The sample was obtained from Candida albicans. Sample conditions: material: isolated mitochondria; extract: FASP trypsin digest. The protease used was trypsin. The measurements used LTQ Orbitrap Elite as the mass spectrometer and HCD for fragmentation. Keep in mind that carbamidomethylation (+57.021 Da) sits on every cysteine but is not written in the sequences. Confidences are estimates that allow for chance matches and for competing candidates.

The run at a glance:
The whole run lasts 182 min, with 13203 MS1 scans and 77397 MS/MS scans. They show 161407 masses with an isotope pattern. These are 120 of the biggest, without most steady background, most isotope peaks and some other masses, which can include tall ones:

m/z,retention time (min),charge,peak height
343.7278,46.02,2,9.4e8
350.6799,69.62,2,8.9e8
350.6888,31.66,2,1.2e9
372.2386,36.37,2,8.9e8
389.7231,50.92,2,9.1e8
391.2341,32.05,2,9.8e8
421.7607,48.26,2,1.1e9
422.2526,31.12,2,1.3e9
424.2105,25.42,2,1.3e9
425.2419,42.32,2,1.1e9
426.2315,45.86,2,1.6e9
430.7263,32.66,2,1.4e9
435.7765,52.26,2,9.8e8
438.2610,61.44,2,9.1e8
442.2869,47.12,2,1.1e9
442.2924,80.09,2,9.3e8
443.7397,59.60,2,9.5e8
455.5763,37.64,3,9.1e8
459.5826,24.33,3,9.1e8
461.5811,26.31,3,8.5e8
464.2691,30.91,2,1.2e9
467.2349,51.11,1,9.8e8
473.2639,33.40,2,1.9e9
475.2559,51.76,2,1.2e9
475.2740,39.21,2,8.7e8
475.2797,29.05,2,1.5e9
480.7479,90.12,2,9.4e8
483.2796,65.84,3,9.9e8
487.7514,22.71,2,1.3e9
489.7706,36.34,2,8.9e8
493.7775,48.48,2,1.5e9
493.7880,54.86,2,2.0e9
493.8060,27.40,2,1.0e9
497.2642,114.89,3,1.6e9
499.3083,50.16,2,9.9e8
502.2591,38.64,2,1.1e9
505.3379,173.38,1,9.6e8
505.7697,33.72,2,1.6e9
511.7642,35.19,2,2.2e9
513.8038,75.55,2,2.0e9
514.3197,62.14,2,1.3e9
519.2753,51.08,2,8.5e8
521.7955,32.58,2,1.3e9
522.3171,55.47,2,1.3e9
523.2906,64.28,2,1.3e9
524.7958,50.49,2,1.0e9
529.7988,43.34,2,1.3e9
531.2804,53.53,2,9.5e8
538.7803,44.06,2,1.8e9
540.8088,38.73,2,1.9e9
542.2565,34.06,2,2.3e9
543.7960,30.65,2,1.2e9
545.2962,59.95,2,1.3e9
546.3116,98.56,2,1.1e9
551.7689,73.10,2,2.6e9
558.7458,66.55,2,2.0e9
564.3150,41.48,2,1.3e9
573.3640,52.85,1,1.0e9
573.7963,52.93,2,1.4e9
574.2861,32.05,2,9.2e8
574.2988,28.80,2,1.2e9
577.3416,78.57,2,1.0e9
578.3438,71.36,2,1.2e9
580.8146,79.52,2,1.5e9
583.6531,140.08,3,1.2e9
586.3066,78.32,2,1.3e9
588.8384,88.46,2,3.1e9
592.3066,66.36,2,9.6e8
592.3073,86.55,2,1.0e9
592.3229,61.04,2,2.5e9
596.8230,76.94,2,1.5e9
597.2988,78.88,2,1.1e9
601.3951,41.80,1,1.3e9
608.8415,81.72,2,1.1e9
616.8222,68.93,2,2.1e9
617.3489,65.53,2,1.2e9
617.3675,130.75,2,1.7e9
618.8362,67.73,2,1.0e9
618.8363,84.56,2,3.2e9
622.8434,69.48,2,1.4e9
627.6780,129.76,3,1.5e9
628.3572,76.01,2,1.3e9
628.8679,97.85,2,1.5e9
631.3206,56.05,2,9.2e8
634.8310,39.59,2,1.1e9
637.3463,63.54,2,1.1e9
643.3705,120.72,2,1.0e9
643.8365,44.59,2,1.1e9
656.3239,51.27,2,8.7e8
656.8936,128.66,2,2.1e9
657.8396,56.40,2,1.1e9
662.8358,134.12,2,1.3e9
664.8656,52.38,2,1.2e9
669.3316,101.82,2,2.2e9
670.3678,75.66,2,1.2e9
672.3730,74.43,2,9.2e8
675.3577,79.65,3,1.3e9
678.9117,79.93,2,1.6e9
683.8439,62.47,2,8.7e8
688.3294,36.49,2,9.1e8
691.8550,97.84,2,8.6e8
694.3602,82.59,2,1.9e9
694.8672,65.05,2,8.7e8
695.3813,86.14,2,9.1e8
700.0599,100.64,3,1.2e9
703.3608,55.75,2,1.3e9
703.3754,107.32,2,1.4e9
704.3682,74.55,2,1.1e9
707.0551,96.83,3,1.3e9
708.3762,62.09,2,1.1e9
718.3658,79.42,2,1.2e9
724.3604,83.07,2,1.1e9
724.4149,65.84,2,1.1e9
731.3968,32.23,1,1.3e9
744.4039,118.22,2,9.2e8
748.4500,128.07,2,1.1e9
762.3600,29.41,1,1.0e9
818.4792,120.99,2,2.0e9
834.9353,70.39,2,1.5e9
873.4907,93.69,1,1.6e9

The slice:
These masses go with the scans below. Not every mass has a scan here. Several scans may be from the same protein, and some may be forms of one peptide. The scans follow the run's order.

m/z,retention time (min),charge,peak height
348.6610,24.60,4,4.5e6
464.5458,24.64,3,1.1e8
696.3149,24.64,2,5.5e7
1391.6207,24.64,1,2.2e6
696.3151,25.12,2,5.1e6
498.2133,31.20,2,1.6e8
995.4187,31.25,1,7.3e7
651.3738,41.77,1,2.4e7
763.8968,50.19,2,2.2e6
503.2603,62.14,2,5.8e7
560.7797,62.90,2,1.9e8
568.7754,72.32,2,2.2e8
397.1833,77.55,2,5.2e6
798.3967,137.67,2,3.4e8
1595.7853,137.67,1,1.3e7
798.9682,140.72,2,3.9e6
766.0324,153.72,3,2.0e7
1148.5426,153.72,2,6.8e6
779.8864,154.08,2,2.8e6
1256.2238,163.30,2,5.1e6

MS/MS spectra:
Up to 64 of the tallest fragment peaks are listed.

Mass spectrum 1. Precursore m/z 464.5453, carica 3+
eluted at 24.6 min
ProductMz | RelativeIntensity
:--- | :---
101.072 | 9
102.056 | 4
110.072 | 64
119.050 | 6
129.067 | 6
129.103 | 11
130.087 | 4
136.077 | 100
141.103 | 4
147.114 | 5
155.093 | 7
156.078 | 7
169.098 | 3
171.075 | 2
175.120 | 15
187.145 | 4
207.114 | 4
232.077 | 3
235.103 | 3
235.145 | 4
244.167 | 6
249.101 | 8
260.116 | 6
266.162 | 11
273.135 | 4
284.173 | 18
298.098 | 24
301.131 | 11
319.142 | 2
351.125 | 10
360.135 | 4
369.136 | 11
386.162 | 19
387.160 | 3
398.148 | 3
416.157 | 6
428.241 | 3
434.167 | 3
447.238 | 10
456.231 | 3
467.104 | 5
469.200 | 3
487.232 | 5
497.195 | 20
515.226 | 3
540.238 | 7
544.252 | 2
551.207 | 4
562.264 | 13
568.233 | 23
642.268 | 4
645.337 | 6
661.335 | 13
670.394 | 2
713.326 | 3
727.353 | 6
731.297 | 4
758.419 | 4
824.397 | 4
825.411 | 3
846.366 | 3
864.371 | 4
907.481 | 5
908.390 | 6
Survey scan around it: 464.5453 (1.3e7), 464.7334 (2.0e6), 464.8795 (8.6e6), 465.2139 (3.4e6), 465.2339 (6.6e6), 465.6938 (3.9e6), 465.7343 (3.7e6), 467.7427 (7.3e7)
ID: HCAQAYVDYHK
Assignment confidence: 99%
Assigned peaks: 136.077 [imm(Y)], 110.072 [imm(H)], 298.098 [b2], 568.233 [b5], 497.195 [b4], 284.173 [y2], 562.264 [y4], 661.335 [y5], 266.162 [y2-H2O], 301.131 [int YH], 369.136 [b3], 129.103 [y1-H2O], 447.238 [y3], 351.125 [b3-H2O], 101.072 [imm(Q)], 249.101 [b4++], 540.238 [a5], 416.157 [int DYH], 147.114 [y1], 551.207 [b5-NH3], 731.297 [b6], 130.087 [y1-NH3], 273.135 [int YH-CO], 360.135 [int CAQ], 824.397 [y6], 515.226 [int VDYH], 232.077 [int CA], 469.200 [a4], 544.252 [y4-H2O]

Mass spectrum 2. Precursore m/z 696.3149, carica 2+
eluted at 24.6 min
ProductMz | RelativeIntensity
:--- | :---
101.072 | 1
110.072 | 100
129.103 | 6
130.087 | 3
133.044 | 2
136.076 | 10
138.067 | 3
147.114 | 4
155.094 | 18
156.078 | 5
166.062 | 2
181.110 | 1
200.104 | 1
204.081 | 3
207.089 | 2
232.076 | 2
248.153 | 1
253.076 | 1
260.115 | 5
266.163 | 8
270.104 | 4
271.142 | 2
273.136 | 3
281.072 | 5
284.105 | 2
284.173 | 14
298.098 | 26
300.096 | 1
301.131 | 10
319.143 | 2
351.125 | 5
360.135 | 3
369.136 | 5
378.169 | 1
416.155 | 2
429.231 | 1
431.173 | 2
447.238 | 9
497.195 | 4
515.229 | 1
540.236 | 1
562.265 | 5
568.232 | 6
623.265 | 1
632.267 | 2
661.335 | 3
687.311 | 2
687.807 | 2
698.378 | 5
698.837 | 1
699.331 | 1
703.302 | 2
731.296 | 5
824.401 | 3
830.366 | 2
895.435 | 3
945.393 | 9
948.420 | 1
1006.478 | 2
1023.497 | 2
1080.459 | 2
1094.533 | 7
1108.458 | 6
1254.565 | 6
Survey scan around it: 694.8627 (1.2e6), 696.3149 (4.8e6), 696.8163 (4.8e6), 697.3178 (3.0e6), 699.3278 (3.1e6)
Same neutral mass as scan 1, in a different charge state and at about the same time. The peaks in common include scan 1's b5, b6, y1, y2, y3, y4, y5 and y6.
ID: HCAQAYVDYHK
Assignment confidence: 99%
Assigned peaks: 110.072 [imm(H)], 298.098 [b2], 284.173 [y2], 301.131 [int YH], 136.076 [imm(Y)], 447.238 [y3], 945.393 [b8], 266.163 [y2-H2O], 1094.533 [y9], 129.103 [y1-H2O], 568.232 [b5], 1108.458 [b9], 1254.565 [y10], 351.125 [b3-H2O], 562.265 [y4], 731.296 [b6], 369.136 [b3], 270.104 [a2], 497.195 [b4], 147.114 [y1], 360.135 [int CAQ], 895.435 [y7], 204.081 [int CA-CO], 130.087 [y1-NH3], 824.401 [y6], 273.136 [int YH-CO], 661.335 [y5], 431.173 [int CAQA], 133.044 [imm(C(cam))], 232.076 [int CA], 687.807 [p-NH3++], 830.366 [b7], 687.311 [p-H2O++], 703.302 [a6], 1023.497 [y8], 1006.478 [y8-NH3], 1080.459 [a9], 271.142 [int AQA], 101.072 [imm(Q)], 540.236 [a5], 378.169 [int YVD], 623.265 [b10++], 200.104 [int AQ], 515.229 [int VDYH]

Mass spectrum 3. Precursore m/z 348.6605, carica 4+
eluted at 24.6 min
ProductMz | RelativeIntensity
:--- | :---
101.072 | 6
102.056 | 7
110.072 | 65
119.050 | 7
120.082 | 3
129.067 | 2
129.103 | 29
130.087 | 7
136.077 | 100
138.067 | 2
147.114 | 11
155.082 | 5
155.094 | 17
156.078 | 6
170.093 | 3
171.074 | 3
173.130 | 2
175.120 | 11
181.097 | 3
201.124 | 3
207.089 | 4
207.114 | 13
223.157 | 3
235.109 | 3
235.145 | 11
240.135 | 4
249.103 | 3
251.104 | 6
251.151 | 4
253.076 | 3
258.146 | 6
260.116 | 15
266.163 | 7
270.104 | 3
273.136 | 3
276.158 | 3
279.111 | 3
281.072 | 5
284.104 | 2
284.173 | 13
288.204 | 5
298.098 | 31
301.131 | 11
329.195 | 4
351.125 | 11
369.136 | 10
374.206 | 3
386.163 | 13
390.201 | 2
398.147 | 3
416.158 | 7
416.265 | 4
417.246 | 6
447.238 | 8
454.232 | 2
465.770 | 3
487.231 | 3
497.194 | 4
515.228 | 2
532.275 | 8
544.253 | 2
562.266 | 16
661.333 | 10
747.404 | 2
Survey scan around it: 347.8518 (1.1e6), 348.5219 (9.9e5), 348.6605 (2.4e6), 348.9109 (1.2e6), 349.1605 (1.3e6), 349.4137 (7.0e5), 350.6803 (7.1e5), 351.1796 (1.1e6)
The same neutral mass as scan 1, in a different charge state and at about the same time. Recurring here: that scan's b3, b4, b4++, y1, y2, y3, y4 and y5.
ID: HCAQAYVDYHK
Assignment confidence: 99%
Assigned peaks: 136.077 [imm(Y)], 110.072 [imm(H)], 298.098 [b2], 129.103 [y1-H2O], 562.266 [y4], 284.173 [y2], 207.114 [int AY-CO], 351.125 [b3-H2O], 301.131 [int YH], 147.114 [y1], 661.333 [y5], 369.136 [b3], 447.238 [y3], 130.087 [y1-NH3], 266.163 [y2-H2O], 416.158 [int DYH], 101.072 [imm(Q)], 497.194 [b4], 270.104 [a2], 235.109 [int AY], 249.103 [b4++], 273.136 [int YH-CO], 515.228 [int VDYH], 544.253 [y4-H2O]

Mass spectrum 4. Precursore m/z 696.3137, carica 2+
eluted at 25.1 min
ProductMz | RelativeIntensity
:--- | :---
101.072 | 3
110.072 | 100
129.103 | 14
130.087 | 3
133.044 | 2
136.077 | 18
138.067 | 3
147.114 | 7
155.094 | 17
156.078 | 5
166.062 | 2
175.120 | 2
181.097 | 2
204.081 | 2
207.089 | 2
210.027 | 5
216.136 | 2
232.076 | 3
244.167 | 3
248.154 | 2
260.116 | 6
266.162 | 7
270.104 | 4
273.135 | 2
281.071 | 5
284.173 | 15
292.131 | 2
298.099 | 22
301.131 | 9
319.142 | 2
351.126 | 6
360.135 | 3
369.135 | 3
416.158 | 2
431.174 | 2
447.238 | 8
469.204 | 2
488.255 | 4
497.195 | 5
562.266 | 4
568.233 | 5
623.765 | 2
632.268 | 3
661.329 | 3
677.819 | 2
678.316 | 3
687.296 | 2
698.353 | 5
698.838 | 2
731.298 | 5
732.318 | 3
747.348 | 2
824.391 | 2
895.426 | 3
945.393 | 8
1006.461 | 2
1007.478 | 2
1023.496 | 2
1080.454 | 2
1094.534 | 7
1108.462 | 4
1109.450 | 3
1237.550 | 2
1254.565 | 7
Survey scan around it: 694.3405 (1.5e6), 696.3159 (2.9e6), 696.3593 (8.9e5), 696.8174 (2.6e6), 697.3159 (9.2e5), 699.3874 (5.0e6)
Same neutral mass as scan 3, at another charge and at about the same time. The peaks in common include scan 3's b2, b3, b4, y1, y2, y3, y4 and y5.
ID: HCAQAYVDYHK
Assignment confidence: 99%
Assigned peaks: 110.072 [imm(H)], 298.099 [b2], 136.077 [imm(Y)], 284.173 [y2], 129.103 [y1-H2O], 301.131 [int YH], 945.393 [b8], 447.238 [y3], 1094.534 [y9], 266.162 [y2-H2O], 1254.565 [y10], 147.114 [y1], 351.126 [b3-H2O], 568.233 [b5], 497.195 [b4], 731.298 [b6], 1108.462 [b9], 270.104 [a2], 562.266 [y4], 130.087 [y1-NH3], 369.135 [b3], 661.329 [y5], 360.135 [int CAQ], 101.072 [imm(Q)], 232.076 [int CA], 133.044 [imm(C(cam))], 273.135 [int YH-CO], 204.081 [int CA-CO], 416.158 [int DYH], 824.391 [y6], 431.174 [int CAQA], 1023.496 [y8], 1006.461 [y8-NH3], 469.204 [a4]

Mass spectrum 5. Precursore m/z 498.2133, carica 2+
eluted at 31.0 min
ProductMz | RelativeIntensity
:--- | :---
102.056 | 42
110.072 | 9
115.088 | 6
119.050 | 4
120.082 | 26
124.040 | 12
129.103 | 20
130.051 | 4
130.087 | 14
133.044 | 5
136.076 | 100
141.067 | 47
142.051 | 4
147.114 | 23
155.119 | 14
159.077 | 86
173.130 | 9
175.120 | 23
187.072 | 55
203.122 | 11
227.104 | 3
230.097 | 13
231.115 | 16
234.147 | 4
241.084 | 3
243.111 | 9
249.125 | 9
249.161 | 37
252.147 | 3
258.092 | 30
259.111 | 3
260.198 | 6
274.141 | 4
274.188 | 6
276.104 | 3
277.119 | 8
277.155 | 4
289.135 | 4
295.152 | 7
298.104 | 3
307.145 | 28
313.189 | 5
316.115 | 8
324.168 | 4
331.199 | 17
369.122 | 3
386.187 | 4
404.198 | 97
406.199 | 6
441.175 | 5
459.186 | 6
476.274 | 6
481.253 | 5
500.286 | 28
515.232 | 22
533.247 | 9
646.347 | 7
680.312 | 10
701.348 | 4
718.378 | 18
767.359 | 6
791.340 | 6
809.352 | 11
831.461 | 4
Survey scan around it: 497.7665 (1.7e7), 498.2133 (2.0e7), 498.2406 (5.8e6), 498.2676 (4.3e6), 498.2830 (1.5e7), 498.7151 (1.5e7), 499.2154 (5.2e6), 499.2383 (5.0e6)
ID: GEEFEPCK
Assignment confidence: 99%
Assigned peaks: 404.198 [y3], 159.077 [a2], 187.072 [b2], 102.056 [imm(E)], 307.145 [y2], 120.082 [imm(F)], 147.114 [y1], 515.232 [y4-H2O], 129.103 [y1-H2O], 130.087 [y1-NH3], 809.352 [y6], 680.312 [y5], 533.247 [y4], 316.115 [b3], 791.340 [y6-H2O], 133.044 [imm(C(cam))], 289.135 [y2-H2O], 386.187 [y3-H2O], 298.104 [b3-H2O]

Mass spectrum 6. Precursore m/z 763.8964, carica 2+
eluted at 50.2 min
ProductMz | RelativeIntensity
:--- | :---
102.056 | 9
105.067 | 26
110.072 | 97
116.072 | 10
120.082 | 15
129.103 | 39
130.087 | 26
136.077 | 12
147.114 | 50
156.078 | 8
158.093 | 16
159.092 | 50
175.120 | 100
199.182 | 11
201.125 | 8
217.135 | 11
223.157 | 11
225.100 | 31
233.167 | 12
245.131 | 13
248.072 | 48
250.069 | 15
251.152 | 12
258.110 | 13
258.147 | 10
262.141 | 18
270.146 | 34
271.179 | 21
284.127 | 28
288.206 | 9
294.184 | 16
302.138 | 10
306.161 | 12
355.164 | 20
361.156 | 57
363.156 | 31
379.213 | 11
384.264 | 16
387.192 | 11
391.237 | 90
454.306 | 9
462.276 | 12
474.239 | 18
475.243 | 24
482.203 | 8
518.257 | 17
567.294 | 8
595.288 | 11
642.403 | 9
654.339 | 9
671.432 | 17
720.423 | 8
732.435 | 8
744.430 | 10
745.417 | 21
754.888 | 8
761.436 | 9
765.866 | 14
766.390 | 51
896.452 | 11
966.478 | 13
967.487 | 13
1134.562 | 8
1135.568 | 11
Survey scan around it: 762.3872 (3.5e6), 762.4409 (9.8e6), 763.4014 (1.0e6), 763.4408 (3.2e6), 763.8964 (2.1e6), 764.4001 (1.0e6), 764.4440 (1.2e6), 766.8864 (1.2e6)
ID: HSEQISTIINQEK
Assignment confidence: 99%
Assigned peaks: 110.072 [imm(H)], 147.114 [y1], 129.103 [y1-H2O], 225.100 [b2], 130.087 [y1-NH3], 518.257 [y4], 595.288 [b5], 896.452 [b8], 387.192 [y3-NH3], 744.430 [y6], 258.147 [y2-H2O], 102.056 [imm(E)], 754.888 [p-H2O++], 482.203 [b4], 567.294 [a5]

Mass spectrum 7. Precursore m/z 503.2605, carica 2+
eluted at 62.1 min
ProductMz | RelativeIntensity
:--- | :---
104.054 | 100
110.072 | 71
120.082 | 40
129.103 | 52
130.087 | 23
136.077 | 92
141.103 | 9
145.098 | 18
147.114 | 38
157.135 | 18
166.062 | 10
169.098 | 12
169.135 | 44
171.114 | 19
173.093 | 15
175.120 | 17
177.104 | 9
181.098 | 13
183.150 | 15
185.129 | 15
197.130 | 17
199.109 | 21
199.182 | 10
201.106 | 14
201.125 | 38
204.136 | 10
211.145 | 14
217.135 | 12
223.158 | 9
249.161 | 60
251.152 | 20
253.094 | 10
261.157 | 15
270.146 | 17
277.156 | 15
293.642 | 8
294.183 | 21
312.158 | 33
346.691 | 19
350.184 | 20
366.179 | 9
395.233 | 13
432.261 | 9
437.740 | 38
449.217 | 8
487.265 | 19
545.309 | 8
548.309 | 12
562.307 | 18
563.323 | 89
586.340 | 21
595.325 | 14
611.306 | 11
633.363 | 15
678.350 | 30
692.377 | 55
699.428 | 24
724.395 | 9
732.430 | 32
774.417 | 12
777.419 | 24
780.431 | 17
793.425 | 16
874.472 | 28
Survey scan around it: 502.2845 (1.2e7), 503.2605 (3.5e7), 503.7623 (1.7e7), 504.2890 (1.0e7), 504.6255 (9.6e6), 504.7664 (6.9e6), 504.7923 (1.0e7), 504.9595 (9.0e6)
ID: MPVDPATFK
Assignment confidence: 99%
Assigned peaks: 104.054 [imm(M)], 563.323 [y5], 129.103 [y1-H2O], 120.082 [imm(F)], 147.114 [y1], 437.740 [y8++], 312.158 [int PVD], 678.350 [y6], 874.472 [y8], 777.419 [y7], 130.087 [y1-NH3], 294.183 [y2], 270.146 [int PAT], 277.156 [y2-NH3], 201.106 [a2], 395.233 [y3], 545.309 [y5-H2O]

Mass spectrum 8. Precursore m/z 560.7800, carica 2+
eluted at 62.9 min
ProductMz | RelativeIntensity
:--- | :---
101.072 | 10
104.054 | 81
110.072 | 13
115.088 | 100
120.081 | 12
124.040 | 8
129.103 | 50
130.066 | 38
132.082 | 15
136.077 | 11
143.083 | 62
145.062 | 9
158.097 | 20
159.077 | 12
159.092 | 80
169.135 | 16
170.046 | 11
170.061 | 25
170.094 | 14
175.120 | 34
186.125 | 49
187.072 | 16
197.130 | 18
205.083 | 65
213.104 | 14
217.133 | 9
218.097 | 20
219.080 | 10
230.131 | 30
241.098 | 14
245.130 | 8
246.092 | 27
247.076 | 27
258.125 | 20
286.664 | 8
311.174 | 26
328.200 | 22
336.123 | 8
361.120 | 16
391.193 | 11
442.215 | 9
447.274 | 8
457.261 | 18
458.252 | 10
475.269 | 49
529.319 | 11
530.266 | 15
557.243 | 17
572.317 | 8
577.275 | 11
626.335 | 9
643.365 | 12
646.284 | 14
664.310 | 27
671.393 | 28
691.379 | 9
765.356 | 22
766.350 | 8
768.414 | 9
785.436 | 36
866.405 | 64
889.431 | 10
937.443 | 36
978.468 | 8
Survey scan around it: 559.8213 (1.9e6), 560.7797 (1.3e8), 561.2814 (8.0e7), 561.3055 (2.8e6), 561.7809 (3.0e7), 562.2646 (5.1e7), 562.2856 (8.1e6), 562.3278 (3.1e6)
ID: AAGKFPVNMDA
Assignment confidence: 99%
Assigned peaks: 115.088 [a2], 104.054 [imm(M)], 205.083 [y2], 143.083 [b2], 475.269 [b5], 785.436 [b8], 671.393 [b7], 311.174 [b4-NH3], 328.200 [b4], 457.261 [b5-H2O], 557.243 [int PVNMD], 187.072 [y2-H2O], 361.120 [int NMD], 646.284 [y6], 120.081 [imm(F)], 442.215 [int PVNM], 768.414 [b8-NH3], 572.317 [b6], 447.274 [a5], 978.468 [y9], 286.664 [b6++], 336.123 [y3]

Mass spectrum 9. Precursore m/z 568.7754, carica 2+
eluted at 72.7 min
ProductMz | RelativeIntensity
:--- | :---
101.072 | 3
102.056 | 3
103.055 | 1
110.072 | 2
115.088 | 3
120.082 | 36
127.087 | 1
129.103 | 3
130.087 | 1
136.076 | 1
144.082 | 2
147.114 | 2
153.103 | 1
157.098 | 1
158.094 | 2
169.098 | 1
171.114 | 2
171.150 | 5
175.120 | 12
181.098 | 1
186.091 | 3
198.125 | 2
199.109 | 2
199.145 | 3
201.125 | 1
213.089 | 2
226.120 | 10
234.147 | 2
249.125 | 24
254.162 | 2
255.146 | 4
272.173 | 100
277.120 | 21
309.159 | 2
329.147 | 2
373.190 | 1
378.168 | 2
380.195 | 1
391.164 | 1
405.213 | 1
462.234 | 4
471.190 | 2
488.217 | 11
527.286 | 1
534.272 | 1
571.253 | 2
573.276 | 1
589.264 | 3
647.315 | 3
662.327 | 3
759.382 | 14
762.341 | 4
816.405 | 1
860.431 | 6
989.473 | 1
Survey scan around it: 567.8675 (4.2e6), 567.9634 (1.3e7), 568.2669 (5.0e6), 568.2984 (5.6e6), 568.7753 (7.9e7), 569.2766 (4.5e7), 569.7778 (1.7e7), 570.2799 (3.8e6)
ID: FETPQFDPR
Assignment confidence: 99%
Assigned peaks: 272.173 [y2], 120.082 [imm(F)], 249.125 [a2], 277.120 [b2], 759.382 [y6], 175.120 [y1], 488.217 [int PQFD], 226.120 [int PQ], 860.431 [y7], 255.146 [y2-NH3], 101.072 [imm(Q)], 102.056 [imm(E)], 662.327 [y5], 198.125 [int PQ-CO], 378.168 [b3], 254.162 [y2-H2O], 158.094 [y1-NH3], 171.114 [int TP-CO], 213.089 [int DP], 199.109 [int TP], 380.195 [y6++], 181.098 [int TP-H2O], 534.272 [y4], 989.473 [y8], 391.164 [int QFD], 373.190 [int PQF]

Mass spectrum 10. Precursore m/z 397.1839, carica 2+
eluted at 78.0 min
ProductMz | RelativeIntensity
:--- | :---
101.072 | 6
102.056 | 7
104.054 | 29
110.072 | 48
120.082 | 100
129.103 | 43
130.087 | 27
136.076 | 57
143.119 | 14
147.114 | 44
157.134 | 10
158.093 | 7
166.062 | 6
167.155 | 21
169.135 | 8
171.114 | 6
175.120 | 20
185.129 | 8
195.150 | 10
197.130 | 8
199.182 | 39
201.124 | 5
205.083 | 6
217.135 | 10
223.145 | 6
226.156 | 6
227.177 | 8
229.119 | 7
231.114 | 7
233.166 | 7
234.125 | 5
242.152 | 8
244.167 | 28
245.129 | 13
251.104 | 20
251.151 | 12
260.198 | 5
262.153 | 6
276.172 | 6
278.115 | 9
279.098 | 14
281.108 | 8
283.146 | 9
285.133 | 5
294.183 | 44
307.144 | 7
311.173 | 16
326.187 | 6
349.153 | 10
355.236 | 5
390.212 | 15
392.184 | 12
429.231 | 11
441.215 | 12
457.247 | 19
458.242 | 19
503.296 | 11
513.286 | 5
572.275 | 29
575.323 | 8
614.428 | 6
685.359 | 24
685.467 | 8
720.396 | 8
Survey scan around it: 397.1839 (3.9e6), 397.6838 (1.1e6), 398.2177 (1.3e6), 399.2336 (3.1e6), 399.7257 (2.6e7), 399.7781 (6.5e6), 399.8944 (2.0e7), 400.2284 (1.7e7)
ID: FPVNMDA
Assignment confidence: 40%
Assigned peaks: 120.082 [imm(F)], 104.054 [imm(M)], 458.242 [b4], 245.129 [b2], 441.215 [b4-NH3], 217.135 [a2], 205.083 [y2], 326.187 [b3-H2O]

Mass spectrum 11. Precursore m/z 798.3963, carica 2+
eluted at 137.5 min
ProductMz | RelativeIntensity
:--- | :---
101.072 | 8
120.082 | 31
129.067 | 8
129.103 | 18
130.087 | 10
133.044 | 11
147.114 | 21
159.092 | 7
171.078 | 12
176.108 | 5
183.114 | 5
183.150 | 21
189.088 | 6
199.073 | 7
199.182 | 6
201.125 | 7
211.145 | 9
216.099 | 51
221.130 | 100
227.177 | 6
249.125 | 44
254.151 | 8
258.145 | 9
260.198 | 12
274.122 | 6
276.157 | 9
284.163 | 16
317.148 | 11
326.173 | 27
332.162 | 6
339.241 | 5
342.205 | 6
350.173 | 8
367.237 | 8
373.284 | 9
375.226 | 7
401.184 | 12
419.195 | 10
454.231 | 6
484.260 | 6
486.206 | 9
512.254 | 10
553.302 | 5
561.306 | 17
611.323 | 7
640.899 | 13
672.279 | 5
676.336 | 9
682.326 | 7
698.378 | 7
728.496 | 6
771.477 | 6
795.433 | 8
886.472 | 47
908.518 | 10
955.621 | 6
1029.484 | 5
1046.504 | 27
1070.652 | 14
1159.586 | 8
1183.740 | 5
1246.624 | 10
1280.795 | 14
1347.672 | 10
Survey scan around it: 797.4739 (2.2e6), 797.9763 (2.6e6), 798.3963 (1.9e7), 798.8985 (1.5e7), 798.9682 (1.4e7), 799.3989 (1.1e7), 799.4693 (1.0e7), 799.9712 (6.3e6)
ID: TFTSLCPLDWVEK
Assignment confidence: 99%
Assigned peaks: 221.130 [a2], 886.472 [y7], 249.125 [b2], 120.082 [imm(F)], 326.173 [int PLD], 1046.504 [y8], 147.114 [y1], 183.150 [int PL-CO], 129.103 [y1-H2O], 561.306 [y4], 171.078 [int TS-H2O], 401.184 [int DWV], 133.044 [imm(C(cam))], 1246.624 [y10], 512.254 [int PLDW], 130.087 [y1-NH3], 1347.672 [y11], 419.195 [b4-H2O], 486.206 [int CPLD], 676.336 [y5], 276.157 [y2], 211.145 [int PL], 258.145 [y2-H2O], 350.173 [b3], 1159.586 [y9], 375.226 [y3], 611.323 [int PLDWV], 201.125 [int SL], 159.092 [imm(W)], 332.162 [b3-H2O], 484.260 [int LCPL], 274.122 [int LC], 189.088 [int TS], 1029.484 [y8-NH3], 183.114 [int SL-H2O]

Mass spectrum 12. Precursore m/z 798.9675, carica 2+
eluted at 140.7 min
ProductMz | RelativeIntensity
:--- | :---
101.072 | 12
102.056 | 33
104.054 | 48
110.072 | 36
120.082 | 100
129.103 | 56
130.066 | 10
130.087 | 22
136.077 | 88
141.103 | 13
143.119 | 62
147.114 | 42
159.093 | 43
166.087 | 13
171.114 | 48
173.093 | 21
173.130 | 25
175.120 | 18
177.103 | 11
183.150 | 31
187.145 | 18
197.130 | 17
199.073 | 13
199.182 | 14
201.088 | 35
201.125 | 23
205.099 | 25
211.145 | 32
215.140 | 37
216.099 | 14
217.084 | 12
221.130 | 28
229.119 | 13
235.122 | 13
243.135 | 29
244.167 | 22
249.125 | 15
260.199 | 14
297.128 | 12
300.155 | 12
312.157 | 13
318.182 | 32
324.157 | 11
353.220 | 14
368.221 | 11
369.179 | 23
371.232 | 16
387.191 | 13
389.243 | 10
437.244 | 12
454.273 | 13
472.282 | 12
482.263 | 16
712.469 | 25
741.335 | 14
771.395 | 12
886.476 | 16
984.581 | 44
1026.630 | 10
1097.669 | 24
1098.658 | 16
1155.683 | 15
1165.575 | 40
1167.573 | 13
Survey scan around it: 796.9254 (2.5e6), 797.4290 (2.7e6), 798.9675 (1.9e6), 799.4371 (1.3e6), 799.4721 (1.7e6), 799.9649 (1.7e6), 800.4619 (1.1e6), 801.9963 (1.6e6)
ID: GIESLIGNTPLIEIK
Assignment confidence: 99%
Assigned peaks: 143.119 [a2], 129.103 [y1-H2O], 171.114 [b2], 984.581 [y9], 147.114 [y1], 102.056 [imm(E)], 712.469 [y6], 1097.669 [y10], 369.179 [b4-H2O], 130.087 [y1-NH3], 482.263 [b5-H2O], 371.232 [y3-H2O], 260.199 [y2], 387.191 [b4], 300.155 [b3], 389.243 [y3]

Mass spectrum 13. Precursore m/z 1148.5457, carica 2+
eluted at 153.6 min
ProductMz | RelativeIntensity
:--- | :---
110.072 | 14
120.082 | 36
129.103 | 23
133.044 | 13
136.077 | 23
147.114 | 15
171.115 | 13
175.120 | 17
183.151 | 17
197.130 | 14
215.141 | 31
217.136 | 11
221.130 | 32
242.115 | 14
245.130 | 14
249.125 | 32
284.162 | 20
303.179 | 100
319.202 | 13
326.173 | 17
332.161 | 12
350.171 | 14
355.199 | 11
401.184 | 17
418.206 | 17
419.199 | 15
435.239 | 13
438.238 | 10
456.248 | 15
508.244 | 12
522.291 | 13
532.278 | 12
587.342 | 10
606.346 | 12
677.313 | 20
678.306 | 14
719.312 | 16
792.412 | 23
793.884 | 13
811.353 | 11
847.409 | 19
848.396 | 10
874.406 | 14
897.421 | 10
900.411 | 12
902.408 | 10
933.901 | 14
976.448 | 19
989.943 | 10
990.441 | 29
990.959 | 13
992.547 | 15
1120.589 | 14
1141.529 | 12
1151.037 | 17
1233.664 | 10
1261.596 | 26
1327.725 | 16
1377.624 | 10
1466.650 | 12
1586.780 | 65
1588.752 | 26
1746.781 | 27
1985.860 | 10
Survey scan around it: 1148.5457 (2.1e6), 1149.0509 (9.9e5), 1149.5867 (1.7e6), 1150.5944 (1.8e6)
Relative to scan 11, this peptide measures about 700.30 Da heavier. The peaks in common include that scan's b2 and b3. Moved by the same mass: scan 11's y1 to 847.409 (y6 here), y2 to 976.448 (y7 here), y4 to 1261.596 (y9 here), y7 to 1586.780 (y12 here), y8 to 1746.781 (y13 here).
ID: TFTSLCPLDWVEKWDDQR
Assignment confidence: 99%
Assigned peaks: 303.179 [y2], 1586.780 [y12], 120.082 [imm(F)], 221.130 [a2], 249.125 [b2], 1746.781 [y13], 1261.596 [y9], 976.448 [y7], 847.409 [y6], 418.206 [y3], 326.173 [int PLD], 401.184 [y3-NH3], 175.120 [y1], 719.312 [y5], 419.199 [b4-H2O], 350.171 [b3], 133.044 [imm(C(cam))], 793.884 [y12++], 532.278 [b5-H2O], 332.161 [b3-H2O]

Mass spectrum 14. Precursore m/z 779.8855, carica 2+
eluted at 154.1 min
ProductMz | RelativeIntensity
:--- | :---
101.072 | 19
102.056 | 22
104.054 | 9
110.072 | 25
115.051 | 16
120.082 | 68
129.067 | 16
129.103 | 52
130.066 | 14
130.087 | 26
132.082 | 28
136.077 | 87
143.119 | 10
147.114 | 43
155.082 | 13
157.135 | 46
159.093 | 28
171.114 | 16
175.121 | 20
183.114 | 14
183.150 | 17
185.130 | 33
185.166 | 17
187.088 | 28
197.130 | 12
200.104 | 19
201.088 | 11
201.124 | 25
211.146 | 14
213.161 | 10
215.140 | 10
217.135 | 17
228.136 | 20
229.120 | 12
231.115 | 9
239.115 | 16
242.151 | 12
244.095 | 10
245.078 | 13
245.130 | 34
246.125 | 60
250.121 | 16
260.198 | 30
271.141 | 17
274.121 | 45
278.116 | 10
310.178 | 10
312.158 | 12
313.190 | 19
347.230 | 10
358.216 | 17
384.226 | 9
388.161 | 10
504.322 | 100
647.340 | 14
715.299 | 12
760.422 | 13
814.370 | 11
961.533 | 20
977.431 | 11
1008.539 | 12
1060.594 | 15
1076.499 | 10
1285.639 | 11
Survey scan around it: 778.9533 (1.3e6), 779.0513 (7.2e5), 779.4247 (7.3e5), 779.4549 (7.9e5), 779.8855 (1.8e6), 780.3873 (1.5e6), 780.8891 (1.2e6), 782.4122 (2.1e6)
ID: SWNYDEFIPFIK
Assignment confidence: 99%
Assigned peaks: 504.322 [y4], 136.077 [imm(Y)], 120.082 [imm(F)], 246.125 [a2], 129.103 [y1-H2O], 274.121 [b2], 147.114 [y1], 260.198 [y2], 159.093 [imm(W)], 130.087 [y1-NH3], 102.056 [imm(E)], 358.216 [int FIP], 1008.539 [y8], 1285.639 [y10], 388.161 [b3]

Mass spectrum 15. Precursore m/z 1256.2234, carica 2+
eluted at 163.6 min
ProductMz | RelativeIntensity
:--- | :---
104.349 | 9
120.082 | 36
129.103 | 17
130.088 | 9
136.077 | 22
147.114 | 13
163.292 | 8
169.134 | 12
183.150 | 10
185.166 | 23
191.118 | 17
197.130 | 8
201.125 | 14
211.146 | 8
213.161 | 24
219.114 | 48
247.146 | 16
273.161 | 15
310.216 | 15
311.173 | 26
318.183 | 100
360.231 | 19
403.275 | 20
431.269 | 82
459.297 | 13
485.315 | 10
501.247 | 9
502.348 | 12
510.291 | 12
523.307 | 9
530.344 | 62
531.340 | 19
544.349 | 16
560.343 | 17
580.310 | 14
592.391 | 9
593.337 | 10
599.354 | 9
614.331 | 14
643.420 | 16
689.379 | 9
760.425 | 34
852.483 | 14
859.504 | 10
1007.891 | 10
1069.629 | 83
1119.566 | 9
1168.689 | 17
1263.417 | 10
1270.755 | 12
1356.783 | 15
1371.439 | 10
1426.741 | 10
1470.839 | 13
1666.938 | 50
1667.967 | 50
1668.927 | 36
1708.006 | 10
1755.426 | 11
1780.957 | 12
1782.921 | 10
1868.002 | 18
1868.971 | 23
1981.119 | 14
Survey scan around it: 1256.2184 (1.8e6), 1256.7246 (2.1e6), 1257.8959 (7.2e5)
ID: no peptide assigned
Part of the spectrum fits: AFVLVISNPVNSTVPIVAETLQAK (2+, m/z 1255.72): 147.114 [y1], 219.114 [b2], 318.183 [b3], 431.269 [b4], 560.343 [y5], 643.420 [b6], 689.379 [y6], 760.425 [y7], 1069.629 [y10], 1168.689 [y11], 1666.938 [y16], 1868.002 [y18]

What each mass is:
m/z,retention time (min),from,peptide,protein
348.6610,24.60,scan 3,HCAQAYVDYHK,Cytochrome c oxidase subunit (A0A1D8PQD5)
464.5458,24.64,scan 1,HCAQAYVDYHK,Cytochrome c oxidase subunit (A0A1D8PQD5)
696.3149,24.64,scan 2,HCAQAYVDYHK,Cytochrome c oxidase subunit (A0A1D8PQD5)
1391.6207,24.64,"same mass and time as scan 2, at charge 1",HCAQAYVDYHK,Cytochrome c oxidase subunit (A0A1D8PQD5)
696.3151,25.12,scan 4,HCAQAYVDYHK,Cytochrome c oxidase subunit (A0A1D8PQD5)
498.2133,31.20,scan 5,GEEFEPCK,Cytochrome c oxidase subunit (A0A1D8PQD5)
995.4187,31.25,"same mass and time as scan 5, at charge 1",GEEFEPCK,Cytochrome c oxidase subunit (A0A1D8PQD5)
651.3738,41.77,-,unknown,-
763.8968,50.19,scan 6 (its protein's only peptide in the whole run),HSEQISTIINQEK,Protein-lysine N-methyltransferase (A0A1D8PFW1) (rests on one peptide)
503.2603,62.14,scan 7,MPVDPATFK,Cytochrome c oxidase subunit (A0A1D8PQD5)
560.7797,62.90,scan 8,AAGKFPVNMDA,Cytochrome c oxidase subunit (A0A1D8PQD5)
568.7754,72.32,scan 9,FETPQFDPR,Cytochrome c oxidase subunit (A0A1D8PQD5)
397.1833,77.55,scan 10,FPVNMDA (only a guess),"Cytochrome c oxidase subunit (A0A1D8PQD5), if the peptide is right"
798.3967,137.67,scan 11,TFTSLCPLDWVEK,Cytochrome c oxidase subunit (A0A1D8PQD5)
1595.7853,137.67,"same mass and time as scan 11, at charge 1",TFTSLCPLDWVEK,Cytochrome c oxidase subunit (A0A1D8PQD5)
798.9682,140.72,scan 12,GIESLIGNTPLIEIK,Cysteine synthase (A0A1D8PQ13)
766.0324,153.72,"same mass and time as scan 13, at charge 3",TFTSLCPLDWVEKWDDQR,Cytochrome c oxidase subunit (A0A1D8PQD5)
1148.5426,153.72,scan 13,TFTSLCPLDWVEKWDDQR,Cytochrome c oxidase subunit (A0A1D8PQD5)
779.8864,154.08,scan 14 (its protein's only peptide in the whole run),SWNYDEFIPFIK,DCC1 (rests on one peptide)
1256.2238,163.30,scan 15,unknown,-

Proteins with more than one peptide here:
- Scans 1, 2, 3, 4, 5, 7, 8, 9, 11 and 13: 7 peptides of Cytochrome c oxidase subunit (CAALFM_C604250WA, A0A1D8PQD5). These scans cover residues 1-18, 27-37, 43-50 and 55-83 of its 83 residues. Scan 10 may belong here too.